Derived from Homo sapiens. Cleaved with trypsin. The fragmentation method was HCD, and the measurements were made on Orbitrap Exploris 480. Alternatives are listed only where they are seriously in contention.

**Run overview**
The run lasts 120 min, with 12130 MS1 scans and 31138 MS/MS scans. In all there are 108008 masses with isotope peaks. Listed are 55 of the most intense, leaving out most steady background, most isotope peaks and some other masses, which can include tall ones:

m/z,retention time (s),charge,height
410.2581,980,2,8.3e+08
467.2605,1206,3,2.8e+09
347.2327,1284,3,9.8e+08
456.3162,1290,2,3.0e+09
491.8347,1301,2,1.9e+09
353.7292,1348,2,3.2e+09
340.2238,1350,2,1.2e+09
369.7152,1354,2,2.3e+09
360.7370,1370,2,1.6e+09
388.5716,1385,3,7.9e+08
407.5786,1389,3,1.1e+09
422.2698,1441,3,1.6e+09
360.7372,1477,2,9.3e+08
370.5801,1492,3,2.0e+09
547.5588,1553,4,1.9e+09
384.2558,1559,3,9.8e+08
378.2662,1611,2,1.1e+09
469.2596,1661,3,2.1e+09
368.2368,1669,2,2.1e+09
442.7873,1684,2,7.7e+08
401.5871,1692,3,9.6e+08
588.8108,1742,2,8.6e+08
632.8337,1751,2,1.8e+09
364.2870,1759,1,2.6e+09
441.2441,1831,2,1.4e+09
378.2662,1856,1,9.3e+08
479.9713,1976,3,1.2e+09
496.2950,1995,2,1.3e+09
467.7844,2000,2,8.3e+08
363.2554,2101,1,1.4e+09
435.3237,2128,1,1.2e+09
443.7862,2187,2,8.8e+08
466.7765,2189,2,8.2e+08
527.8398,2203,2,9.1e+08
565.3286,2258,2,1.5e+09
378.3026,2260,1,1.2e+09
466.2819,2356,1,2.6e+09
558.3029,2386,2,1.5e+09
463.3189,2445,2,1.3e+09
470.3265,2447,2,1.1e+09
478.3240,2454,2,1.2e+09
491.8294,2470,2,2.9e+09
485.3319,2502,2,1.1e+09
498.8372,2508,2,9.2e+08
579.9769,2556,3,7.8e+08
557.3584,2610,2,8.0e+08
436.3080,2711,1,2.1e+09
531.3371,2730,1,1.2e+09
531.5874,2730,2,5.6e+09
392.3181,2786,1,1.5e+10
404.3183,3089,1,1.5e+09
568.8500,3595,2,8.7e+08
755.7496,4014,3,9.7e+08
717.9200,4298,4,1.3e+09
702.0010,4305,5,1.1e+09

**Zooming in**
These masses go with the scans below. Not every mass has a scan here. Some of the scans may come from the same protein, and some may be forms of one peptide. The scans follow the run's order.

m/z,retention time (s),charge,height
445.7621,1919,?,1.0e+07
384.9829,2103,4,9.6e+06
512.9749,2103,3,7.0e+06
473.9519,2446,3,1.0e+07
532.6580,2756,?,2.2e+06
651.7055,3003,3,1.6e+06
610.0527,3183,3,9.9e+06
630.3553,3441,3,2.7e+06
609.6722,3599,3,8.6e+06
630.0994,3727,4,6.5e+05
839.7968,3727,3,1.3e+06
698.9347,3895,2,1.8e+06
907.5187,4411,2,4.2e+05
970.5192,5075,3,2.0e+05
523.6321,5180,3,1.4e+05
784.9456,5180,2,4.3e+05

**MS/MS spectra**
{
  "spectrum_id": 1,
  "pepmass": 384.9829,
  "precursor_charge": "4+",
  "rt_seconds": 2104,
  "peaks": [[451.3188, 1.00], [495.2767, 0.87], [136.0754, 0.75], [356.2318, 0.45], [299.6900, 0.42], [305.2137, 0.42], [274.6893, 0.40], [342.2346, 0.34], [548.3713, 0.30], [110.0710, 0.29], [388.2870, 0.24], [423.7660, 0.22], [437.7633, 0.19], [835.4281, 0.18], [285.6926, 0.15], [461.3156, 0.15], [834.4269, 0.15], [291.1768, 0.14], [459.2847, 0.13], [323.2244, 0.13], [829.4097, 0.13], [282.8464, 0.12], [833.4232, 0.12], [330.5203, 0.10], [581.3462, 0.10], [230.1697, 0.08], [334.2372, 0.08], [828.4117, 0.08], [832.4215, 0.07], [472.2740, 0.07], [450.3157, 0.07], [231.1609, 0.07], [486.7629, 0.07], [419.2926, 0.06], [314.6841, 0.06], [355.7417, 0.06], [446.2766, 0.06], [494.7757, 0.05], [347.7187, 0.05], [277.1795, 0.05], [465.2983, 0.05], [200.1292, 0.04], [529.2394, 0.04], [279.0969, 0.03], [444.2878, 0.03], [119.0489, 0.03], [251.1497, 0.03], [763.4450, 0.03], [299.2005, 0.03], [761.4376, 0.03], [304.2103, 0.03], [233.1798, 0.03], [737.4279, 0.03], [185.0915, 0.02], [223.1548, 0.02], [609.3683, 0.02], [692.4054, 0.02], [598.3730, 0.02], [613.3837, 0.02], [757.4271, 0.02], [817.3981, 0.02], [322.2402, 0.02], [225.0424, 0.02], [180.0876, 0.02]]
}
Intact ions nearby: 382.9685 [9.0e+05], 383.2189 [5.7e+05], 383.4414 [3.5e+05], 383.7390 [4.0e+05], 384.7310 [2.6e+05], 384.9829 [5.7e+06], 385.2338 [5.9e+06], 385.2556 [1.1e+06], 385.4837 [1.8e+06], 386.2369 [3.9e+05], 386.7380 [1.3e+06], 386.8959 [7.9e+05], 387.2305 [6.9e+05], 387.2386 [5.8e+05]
Proposed sequence: [TMTpro]-RHLYDPK[TMTpro]
Match confidence: 98%
Source protein: Calponin-1 (CNN1, P51911) (or a close relative)
Assigned peaks: immonium H = 110.0710 | immonium Y = 136.0754 | b2(3+) = 200.1292 | int HL-CO = 223.1548 | b1(2+) = 231.1609 | int HL = 251.1497 | y2(2+) = 274.6893 | int YD = 279.0969 | b2-NH3(2+) = 291.1768 | b2(2+) = 299.6900 | whole tag = 305.2137 | b5(3+) = 330.5203 | b3-NH3(2+) = 347.7187 | b3(2+) = 356.2318 | b4(2+) = 437.7633 | y1 = 451.3188 | b1 = 461.3156 | b5-NH3(2+) = 486.7629 | b5(2+) = 495.2767 | int HLYD = 529.2394 | y2 = 548.3713 | b2-NH3 = 581.3462 | b2 = 598.3730

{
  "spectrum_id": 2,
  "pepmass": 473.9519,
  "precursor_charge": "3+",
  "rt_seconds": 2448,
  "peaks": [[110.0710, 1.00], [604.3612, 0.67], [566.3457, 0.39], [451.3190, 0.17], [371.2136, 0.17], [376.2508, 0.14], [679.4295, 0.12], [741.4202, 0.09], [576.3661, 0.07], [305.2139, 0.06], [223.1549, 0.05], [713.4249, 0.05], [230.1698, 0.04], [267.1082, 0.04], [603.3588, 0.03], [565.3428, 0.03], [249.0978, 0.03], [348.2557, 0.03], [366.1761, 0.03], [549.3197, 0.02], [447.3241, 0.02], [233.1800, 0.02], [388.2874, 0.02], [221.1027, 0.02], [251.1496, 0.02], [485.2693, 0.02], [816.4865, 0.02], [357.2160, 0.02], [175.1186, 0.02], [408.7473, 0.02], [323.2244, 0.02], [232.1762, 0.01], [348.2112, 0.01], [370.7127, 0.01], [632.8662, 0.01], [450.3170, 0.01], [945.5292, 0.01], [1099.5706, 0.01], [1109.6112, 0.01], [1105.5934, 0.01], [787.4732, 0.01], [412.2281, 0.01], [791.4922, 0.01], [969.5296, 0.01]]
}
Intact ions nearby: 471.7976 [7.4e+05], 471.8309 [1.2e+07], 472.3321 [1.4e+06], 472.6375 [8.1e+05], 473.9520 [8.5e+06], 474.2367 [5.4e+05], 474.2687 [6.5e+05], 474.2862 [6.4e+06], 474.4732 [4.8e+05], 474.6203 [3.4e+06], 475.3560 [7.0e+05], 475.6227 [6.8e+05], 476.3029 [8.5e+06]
Proposed sequence: [TMTpro]-FAAFIDK[TMTpro]
Match confidence: 30%
Source protein: Keratin, type II cuticular Hb3 (KRT83, P78385) (or a close relative), a common contaminant, if the peptide is right
Assigned peaks: whole tag = 305.2139 | y1 = 451.3190 | y2-NH3 = 549.3197 | y2 = 566.3457 | y3 = 679.4295 | a4 = 713.4249 | b4 = 741.4202 | b6 = 969.5296

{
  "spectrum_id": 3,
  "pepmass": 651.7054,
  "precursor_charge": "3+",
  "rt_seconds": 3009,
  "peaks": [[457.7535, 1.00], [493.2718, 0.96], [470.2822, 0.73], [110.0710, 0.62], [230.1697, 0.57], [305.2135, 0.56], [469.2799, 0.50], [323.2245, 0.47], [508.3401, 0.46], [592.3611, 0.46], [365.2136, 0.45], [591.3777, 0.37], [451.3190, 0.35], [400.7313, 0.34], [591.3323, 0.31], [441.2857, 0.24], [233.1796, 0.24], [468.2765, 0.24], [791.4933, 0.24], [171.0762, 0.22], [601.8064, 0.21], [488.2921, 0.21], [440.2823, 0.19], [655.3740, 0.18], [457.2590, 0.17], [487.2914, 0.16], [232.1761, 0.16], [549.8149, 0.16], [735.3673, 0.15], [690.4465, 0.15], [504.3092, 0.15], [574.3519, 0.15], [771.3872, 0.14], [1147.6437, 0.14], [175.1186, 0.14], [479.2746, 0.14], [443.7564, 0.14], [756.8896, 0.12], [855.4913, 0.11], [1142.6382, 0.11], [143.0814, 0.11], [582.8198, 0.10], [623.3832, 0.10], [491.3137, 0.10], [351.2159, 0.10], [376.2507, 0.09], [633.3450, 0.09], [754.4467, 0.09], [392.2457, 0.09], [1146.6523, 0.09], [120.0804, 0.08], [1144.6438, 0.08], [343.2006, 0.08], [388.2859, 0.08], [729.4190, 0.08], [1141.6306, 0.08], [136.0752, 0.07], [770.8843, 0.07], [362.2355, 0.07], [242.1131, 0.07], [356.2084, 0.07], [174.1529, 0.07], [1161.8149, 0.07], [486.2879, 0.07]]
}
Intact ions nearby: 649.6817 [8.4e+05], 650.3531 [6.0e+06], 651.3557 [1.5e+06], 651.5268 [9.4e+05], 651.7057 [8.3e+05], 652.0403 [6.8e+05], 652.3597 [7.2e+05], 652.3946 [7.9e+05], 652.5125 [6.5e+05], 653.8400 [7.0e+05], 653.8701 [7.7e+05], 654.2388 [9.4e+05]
Proposed sequence: [TMTpro]-SVTHANALTVM[Oxidation]GK[TMTpro]
Match confidence: 99%
Source protein: Band 3 anion transport protein (SLC4A1, P02730)
Assigned peaks: immonium H = 110.0710 | whole tag = 305.2135 | b4-H2O(2+) = 356.2084 | b4(2+) = 365.2136 | b1 = 392.2457 | b5(2+) = 400.7313 | y1 = 451.3190 | b6(2+) = 457.7535 | b2 = 491.3137 | b7(2+) = 493.2718 | y2 = 508.3401 | b8(2+) = 549.8149 | b3-H2O = 574.3519 | b9-H2O(2+) = 591.3323 | y3-CH4SO = 591.3777 | b3 = 592.3611 | y3 = 655.3740 | y4-CH4SO = 690.4465 | b4 = 729.4190 | y4 = 754.4467 | y5-CH4SO = 791.4933 | y5 = 855.4913

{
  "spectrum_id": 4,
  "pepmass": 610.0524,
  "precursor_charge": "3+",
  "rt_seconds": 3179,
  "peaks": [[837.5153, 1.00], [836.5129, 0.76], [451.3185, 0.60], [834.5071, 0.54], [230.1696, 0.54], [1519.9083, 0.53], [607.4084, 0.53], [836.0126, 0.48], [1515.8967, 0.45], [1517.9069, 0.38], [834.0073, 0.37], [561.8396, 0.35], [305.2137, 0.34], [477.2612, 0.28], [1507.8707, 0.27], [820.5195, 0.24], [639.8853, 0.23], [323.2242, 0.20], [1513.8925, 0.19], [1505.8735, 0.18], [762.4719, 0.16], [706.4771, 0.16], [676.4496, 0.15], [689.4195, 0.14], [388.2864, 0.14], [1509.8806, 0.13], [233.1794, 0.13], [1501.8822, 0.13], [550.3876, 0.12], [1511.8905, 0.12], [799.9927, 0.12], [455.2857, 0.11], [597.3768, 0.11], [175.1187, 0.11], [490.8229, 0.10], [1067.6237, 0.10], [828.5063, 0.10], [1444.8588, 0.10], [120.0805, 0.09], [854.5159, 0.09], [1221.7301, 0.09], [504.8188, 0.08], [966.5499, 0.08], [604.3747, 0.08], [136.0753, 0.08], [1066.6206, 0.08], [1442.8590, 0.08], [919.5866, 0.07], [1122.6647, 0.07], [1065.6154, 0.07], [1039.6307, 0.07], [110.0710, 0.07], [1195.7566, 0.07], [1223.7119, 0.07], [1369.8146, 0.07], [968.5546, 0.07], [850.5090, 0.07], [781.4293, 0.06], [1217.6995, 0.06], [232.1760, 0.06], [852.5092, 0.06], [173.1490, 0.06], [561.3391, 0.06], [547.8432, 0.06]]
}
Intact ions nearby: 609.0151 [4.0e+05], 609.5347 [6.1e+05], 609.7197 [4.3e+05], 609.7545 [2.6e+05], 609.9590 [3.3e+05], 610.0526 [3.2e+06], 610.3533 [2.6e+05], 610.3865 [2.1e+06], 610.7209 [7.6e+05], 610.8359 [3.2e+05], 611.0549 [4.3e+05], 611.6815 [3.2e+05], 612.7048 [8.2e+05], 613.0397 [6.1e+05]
Proposed sequence: [TMTpro]-GN[Deamidated]K[TMTpro]VNVGVK[TMTpro]
Match confidence: 98%
Source protein: Calponin-1 (CNN1, P51911)
Assigned peaks: whole tag = 305.2137 | y1 = 451.3185 | b3(2+) = 455.2857 | b2 = 477.2612 | b4(2+) = 504.8188 | y2 = 550.3876 | b5(2+) = 561.8396 | p-NH3(3+) = 604.3747 | y3 = 607.4084 | b7(2+) = 639.8853 | y7(2+) = 676.4496 | b8(2+) = 689.4195 | y4 = 706.4771 | y5 = 820.5195 | y6 = 919.5866 | b5 = 1122.6647

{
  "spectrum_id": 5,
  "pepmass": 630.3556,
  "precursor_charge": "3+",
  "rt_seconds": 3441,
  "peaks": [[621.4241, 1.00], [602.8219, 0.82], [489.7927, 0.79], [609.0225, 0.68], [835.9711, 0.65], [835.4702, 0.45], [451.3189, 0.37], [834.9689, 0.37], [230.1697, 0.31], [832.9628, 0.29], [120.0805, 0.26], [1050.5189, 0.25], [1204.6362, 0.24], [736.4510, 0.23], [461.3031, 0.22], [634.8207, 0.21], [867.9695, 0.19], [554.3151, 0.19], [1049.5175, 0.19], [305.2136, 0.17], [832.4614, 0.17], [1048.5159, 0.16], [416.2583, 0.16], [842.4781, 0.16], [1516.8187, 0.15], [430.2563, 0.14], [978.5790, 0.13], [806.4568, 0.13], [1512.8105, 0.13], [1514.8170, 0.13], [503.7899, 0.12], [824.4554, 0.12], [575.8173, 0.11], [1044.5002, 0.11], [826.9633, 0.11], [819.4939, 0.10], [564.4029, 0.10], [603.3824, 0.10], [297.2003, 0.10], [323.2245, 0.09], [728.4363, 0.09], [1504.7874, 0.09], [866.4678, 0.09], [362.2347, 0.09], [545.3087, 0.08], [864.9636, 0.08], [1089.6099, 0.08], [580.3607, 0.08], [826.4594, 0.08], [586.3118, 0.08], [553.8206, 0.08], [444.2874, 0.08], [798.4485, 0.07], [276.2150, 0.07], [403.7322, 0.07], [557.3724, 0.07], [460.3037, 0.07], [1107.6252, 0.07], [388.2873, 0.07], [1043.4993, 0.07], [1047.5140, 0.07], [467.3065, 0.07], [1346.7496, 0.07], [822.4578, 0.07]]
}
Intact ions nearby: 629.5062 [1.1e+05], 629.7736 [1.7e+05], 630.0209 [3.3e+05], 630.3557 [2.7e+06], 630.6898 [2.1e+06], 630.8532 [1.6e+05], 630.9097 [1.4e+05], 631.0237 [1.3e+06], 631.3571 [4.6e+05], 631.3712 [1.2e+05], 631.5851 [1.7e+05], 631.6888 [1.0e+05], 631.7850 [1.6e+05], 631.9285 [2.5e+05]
Proposed sequence: [TMTpro]-RIGNNFM[Oxidation]DGLK[TMTpro]
Match confidence: 99%
Source protein: Calponin-1 (CNN1, P51911)
Assigned peaks: immonium F = 120.0805 | whole tag = 305.2136 | b5(2+) = 430.2563 | y1 = 451.3189 | b6(2+) = 503.7899 | b2-NH3 = 557.3724 | y2 = 564.4029 | p-CH4SO(3+) = 609.0225 | y3 = 621.4241 | b8(2+) = 634.8207 | b4-NH3 = 728.4363 | y4 = 736.4510 | b5-NH3 = 842.4781 | b7-CH4SO = 1089.6099 | b8-CH4SO = 1204.6362

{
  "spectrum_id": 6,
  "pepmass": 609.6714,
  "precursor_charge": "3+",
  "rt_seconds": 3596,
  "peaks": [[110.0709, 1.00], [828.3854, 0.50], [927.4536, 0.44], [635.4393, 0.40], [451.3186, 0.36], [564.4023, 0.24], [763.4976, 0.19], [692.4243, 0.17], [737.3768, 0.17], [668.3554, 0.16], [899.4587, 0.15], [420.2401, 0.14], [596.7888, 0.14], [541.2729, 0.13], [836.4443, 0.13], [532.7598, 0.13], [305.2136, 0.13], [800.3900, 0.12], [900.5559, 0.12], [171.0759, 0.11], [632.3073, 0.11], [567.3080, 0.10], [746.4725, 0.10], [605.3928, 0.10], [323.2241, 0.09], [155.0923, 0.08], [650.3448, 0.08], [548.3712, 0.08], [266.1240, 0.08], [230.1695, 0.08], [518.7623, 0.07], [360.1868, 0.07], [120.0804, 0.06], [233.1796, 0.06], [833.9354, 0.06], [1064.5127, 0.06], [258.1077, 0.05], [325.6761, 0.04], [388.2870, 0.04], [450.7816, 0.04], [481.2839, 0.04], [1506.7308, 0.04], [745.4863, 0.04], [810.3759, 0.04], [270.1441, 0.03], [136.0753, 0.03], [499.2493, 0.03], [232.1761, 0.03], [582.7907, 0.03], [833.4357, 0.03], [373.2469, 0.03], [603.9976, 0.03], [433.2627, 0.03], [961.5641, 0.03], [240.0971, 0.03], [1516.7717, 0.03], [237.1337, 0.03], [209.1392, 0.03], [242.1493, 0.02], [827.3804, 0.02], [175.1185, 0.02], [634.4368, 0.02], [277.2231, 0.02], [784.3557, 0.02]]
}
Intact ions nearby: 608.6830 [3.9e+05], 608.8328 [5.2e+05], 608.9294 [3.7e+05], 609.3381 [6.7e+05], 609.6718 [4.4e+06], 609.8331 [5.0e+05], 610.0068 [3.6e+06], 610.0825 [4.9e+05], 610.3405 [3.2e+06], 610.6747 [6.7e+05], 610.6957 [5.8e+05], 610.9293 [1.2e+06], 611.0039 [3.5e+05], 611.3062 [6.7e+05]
Proposed sequence: [TMTpro]-DFTC[Carbamidomethyl]VHQALK[TMTpro]
Match confidence: 99%
Source protein: Plasma protease C1 inhibitor (SERPING1, P05155)
Assigned peaks: immonium H = 110.0709 | immonium F = 120.0804 | int VH-CO = 209.1392 | int VH = 237.1337 | int HQ = 266.1240 | whole tag = 305.2136 | b1 = 420.2401 | y5(2+) = 450.7816 | y1 = 451.3186 | b6(2+) = 532.7598 | y2 = 564.4023 | b2 = 567.3080 | b7(2+) = 596.7888 | p-NH3(3+) = 603.9976 | b8(2+) = 632.3073 | y3 = 635.4393 | b3-H2O = 650.3448 | b3 = 668.3554 | y4-H2O = 745.4863 | y4-NH3 = 746.4725 | y4 = 763.4976 | a4 = 800.3900 | b4-H2O = 810.3759 | b4 = 828.3854 | a5 = 899.4587 | y5 = 900.5559 | b5 = 927.4536 | b6 = 1064.5127

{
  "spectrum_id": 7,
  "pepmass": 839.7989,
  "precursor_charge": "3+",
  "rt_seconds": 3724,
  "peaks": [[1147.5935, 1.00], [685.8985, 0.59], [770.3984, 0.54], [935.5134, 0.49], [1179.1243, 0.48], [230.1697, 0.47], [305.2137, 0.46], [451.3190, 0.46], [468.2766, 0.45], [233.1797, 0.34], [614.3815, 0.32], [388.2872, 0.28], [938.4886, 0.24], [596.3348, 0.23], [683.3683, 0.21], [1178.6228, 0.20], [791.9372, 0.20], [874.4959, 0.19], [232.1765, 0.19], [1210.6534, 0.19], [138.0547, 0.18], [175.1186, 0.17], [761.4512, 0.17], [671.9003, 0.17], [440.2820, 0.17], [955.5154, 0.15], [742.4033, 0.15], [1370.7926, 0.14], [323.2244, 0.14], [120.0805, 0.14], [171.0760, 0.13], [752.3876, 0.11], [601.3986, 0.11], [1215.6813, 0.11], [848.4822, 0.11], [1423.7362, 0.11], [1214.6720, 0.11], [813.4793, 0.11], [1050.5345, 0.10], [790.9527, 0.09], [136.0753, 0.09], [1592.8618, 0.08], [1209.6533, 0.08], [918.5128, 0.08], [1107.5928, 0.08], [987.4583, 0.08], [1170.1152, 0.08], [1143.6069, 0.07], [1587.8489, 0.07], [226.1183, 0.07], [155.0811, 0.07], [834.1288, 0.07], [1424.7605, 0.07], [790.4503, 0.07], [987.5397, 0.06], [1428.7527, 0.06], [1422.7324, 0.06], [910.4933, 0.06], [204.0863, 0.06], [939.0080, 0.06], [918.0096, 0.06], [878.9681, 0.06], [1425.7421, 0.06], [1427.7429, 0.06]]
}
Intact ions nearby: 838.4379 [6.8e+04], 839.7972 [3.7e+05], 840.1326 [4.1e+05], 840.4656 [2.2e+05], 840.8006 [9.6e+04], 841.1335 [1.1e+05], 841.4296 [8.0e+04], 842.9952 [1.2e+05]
Proposed sequence: [TMTpro]-YQSSPAK[TMTpro]PDSSFYK[TMTpro]
Match confidence: 99%
Source protein: Band 3 anion transport protein (SLC4A1, P02730)
Assigned peaks: immonium F = 120.0805 | immonium Y = 136.0753 | whole tag = 305.2137 | a1 = 440.2820 | y1 = 451.3190 | b1 = 468.2766 | b2 = 596.3348 | int PAK[TMTpro] = 601.3986 | y2 = 614.3815 | b3 = 683.3683 | b7(2+) = 685.8985 | a4 = 742.4033 | b4-H2O = 752.3876 | y3 = 761.4512 | b4 = 770.3984 | y8(2+) = 790.4503 | y8(2+) M+1 = 790.9527 | b9(2+) = 791.9372 | int PAK[TMTpro]PD = 813.4793 | p-NH3(3+) = 834.1288 | y4 = 848.4822 | y10(2+) = 874.4959 | b11(2+) = 878.9681 | a6 = 910.4933 | y11(2+) = 918.0096 | y11(2+) M+1 = 918.5128 | y5 = 935.5134 | b6 = 938.4886 | y6 = 1050.5345 | y7 = 1147.5935 | b7 = 1370.7926

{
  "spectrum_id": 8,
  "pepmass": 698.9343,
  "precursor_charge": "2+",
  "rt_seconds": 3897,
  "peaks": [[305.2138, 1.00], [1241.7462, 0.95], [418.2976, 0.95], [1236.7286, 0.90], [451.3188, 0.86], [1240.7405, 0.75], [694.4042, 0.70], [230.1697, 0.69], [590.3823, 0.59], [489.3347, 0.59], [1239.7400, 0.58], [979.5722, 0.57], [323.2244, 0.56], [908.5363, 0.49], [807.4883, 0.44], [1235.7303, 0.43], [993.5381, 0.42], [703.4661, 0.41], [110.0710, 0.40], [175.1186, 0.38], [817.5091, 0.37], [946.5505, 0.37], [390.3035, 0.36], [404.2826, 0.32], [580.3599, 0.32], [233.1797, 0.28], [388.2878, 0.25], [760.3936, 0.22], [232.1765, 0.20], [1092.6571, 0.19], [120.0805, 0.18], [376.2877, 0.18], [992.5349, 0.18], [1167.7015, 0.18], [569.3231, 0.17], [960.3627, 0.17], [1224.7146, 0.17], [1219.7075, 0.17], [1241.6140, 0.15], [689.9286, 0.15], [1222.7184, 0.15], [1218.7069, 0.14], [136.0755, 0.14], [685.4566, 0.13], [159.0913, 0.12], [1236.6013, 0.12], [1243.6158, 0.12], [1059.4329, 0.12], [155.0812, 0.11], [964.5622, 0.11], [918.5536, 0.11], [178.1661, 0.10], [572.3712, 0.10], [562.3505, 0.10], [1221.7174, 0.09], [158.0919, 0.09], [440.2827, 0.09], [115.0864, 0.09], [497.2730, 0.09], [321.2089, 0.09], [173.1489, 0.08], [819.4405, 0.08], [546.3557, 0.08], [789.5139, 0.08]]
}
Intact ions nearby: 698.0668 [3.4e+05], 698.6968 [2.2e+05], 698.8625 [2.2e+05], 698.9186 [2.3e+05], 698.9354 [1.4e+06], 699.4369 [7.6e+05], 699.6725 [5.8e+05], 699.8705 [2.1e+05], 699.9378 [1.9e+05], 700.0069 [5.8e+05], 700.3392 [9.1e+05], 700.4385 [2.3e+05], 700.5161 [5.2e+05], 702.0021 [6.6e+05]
Proposed sequence: [TMTpro]-LATLNEK[TMTpro]
Match confidence: 99%
Source protein: Protein BRICK1 (BRK1, Q8WUW1)
Assigned peaks: whole tag = 305.2138 | a1 = 390.3035 | b1 = 418.2976 | y1 = 451.3188 | b2 = 489.3347 | y2-H2O = 562.3505 | b3-H2O = 572.3712 | y2 = 580.3599 | b3 = 590.3823 | b4-H2O = 685.4566 | p-H2O(2+) = 689.9286 | y3 = 694.4042 | b4 = 703.4661 | a5 = 789.5139 | y4 = 807.4883 | b5 = 817.5091 | y5 = 908.5363 | a6 = 918.5536 | b6 = 946.5505 | y6 = 979.5722

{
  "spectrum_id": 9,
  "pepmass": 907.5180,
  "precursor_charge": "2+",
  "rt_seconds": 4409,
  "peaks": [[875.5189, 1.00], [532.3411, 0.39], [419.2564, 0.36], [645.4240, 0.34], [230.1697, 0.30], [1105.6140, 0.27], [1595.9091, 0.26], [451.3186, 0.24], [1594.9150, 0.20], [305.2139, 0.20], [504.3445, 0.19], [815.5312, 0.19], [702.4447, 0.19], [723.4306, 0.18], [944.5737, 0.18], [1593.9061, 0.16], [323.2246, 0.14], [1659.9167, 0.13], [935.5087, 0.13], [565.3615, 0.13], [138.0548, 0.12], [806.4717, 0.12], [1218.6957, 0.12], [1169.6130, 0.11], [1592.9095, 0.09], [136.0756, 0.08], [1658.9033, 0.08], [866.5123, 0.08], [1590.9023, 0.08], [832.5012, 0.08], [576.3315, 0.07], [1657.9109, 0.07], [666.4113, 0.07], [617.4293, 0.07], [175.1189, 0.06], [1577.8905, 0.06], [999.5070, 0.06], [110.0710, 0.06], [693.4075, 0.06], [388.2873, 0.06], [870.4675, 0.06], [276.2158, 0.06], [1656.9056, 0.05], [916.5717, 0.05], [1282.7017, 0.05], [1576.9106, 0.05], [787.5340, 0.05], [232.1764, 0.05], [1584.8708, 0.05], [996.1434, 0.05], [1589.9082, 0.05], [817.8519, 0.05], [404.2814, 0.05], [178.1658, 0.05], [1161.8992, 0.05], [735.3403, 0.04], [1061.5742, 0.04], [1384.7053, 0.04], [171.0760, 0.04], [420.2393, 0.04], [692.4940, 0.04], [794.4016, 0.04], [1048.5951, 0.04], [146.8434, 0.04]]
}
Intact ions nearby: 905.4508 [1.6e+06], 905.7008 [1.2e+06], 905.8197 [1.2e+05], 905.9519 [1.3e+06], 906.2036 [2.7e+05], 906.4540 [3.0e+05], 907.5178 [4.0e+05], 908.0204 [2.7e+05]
Proposed sequence: [TMTpro]-NIIGLQ[Deamidated]M[Oxidation]GTNK[TMTpro]
Match confidence: 99%
Source protein: Calponin-1 (CNN1, P51911)
Assigned peaks: whole tag = 305.2139 | b1 = 419.2564 | y1 = 451.3186 | a2 = 504.3445 | b2 = 532.3411 | y2 = 565.3615 | a3 = 617.4293 | b3 = 645.4240 | y3 = 666.4113 | b4 = 702.4447 | y4 = 723.4306 | a5 = 787.5340 | y5-CH4SO = 806.4717 | b5 = 815.5312 | y5 = 870.4675 | p-CH4SO(2+) = 875.5189 | a6 = 916.5717 | y6-CH4SO = 935.5087 | b6 = 944.5737 | y6 = 999.5070 | y7-CH4SO = 1048.5951 | y8-CH4SO = 1105.6140 | y8 = 1169.6130 | y9-CH4SO = 1218.6957 | y9 = 1282.7017

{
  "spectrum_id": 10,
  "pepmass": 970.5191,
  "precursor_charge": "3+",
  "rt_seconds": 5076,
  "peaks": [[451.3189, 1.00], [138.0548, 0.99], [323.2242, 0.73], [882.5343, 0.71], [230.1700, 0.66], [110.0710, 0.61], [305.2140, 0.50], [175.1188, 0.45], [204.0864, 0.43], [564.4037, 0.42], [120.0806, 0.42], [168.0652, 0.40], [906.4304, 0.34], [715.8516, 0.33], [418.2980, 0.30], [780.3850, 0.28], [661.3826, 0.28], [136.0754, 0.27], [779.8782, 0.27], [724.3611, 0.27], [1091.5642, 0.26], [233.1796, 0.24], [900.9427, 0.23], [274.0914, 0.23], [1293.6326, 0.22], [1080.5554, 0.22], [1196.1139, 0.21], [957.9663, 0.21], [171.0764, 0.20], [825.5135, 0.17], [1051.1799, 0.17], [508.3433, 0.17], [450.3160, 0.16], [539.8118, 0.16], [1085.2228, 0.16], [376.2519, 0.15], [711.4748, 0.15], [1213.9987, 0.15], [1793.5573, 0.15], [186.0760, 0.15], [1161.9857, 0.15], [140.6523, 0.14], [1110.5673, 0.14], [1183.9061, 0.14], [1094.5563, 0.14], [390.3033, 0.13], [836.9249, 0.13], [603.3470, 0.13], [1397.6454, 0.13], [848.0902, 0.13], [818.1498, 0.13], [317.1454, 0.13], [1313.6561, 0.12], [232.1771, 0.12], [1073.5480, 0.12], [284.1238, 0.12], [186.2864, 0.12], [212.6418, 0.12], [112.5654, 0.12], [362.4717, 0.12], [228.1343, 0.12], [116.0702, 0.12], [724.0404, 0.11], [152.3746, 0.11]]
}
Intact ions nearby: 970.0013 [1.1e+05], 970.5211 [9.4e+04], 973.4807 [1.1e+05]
Proposed sequence: [TMTpro]-INESTQNW[Oxidation]HQLENIGNFIK[TMTpro]
Match confidence: 75%
Source protein: Calponin-1 (CNN1, P51911), if the peptide is right
Assigned peaks: immonium H = 110.0710 | immonium F = 120.0806 | whole tag = 305.2140 | int STQ = 317.1454 | a1 = 390.3033 | b1 = 418.2980 | y1 = 451.3189 | y2 = 564.4037 | b3 = 661.3826 | y3 = 711.4748 | b9(2+) = 715.8516 | b10(2+) = 779.8782 | b10(2+) M+1 = 780.3850 | y4 = 825.5135 | y5 = 882.5343 | b12(2+) = 900.9427 | b13(2+) = 957.9663 | b7-H2O = 1073.5480 | b7 = 1091.5642 | b8 = 1293.6326

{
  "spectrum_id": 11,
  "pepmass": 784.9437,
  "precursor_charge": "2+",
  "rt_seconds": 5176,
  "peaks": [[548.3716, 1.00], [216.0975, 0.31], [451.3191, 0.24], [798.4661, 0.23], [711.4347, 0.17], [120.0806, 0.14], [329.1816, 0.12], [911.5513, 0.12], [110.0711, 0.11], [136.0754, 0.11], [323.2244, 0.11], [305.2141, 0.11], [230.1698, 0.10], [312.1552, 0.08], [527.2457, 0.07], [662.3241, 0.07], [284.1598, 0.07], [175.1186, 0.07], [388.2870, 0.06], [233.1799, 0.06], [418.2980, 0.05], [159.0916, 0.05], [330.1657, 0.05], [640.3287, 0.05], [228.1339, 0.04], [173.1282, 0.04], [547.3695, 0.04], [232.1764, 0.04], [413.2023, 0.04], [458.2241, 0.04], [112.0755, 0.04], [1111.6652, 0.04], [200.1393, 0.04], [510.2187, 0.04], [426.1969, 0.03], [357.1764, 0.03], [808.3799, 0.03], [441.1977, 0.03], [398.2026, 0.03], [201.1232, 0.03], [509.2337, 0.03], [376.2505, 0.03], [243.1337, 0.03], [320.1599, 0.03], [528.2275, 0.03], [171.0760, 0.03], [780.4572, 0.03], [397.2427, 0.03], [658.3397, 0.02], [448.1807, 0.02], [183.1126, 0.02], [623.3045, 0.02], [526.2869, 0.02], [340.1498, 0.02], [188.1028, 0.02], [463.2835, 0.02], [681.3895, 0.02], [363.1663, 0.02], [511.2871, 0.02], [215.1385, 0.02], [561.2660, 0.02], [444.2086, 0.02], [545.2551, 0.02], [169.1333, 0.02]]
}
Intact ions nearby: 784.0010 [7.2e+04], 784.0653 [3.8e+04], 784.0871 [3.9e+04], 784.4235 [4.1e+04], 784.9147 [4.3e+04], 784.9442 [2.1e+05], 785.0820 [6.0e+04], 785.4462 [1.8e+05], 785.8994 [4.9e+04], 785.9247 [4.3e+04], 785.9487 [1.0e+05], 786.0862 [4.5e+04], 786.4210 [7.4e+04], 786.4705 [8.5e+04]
Proposed sequence: TNLESILSYPK[TMTpro]
Match confidence: 99%
Source protein: Plasma protease C1 inhibitor (SERPING1, P05155)
Assigned peaks: immonium Y = 136.0754 | int SI-CO = 173.1282 | int SI-H2O = 183.1126 | a2 = 188.1028 | int NL-CO = 200.1393 | int SI = 201.1232 | int LE-CO = 215.1385 | b2 = 216.0975 | int NL = 228.1339 | int LE = 243.1337 | whole tag = 305.2141 | b3-NH3 = 312.1552 | b3 = 329.1816 | int LES = 330.1657 | int NLE = 357.1764 | b4-NH3 = 441.1977 | int NLES = 444.2086 | y1 = 451.3191 | b4 = 458.2241 | b5-H2O = 527.2457 | b5-NH3 = 528.2275 | b5 = 545.2551 | y2 = 548.3716 | b6-H2O = 640.3287 | b6 = 658.3397 | y3 = 711.4347 | y4-H2O = 780.4572 | y4 = 798.4661 | y5 = 911.5513 | y7 = 1111.6652

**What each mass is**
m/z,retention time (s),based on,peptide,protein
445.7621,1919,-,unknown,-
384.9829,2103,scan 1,[TMTpro]-RHLYDPK[TMTpro],CNN1 (or a close relative)
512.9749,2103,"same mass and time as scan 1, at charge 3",[TMTpro]-RHLYDPK[TMTpro],CNN1 (or a close relative)
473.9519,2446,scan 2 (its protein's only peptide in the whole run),[TMTpro]-FAAFIDK[TMTpro] (only a guess),"KRT83 (or a close relative), a contaminant, if the peptide is right (rests on one peptide)"
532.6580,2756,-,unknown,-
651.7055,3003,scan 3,[TMTpro]-SVTHANALTVM[Oxidation]GK[TMTpro],SLC4A1
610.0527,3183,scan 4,[TMTpro]-GN[Deamidated]K[TMTpro]VNVGVK[TMTpro],CNN1
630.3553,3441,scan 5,[TMTpro]-RIGNNFM[Oxidation]DGLK[TMTpro],CNN1
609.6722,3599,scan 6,[TMTpro]-DFTC[Carbamidomethyl]VHQALK[TMTpro],SERPING1
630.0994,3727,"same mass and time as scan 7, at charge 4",[TMTpro]-YQSSPAK[TMTpro]PDSSFYK[TMTpro],SLC4A1
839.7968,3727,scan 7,[TMTpro]-YQSSPAK[TMTpro]PDSSFYK[TMTpro],SLC4A1
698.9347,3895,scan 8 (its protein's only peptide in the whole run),[TMTpro]-LATLNEK[TMTpro],BRK1 (rests on one peptide)
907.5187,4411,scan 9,[TMTpro]-NIIGLQ[Deamidated]M[Oxidation]GTNK[TMTpro],CNN1
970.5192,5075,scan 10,[TMTpro]-INESTQNW[Oxidation]HQLENIGNFIK[TMTpro] (uncertain),"CNN1, if the peptide is right"
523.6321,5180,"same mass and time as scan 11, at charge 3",TNLESILSYPK[TMTpro],SERPING1
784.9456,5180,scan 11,TNLESILSYPK[TMTpro],SERPING1

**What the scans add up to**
- Scans 1, 4, 5 and 9: 4 peptides of Calponin-1 (CNN1, P51911). These scans cover residues 45-55, 135-143, 162-172 and 186-192 of its 297 residues. 1 of the peptides could also come from a close relative. Scan 10 may belong here too.
- Scans 3 and 7: 2 peptides of Band 3 anion transport protein (SLC4A1, P02730). These scans cover residues 347-360 and 731-743 of its 911 residues.
- Scans 6 and 11: 2 peptides of Plasma protease C1 inhibitor (SERPING1, P05155). These scans cover residues 191-211 of its 500 residues.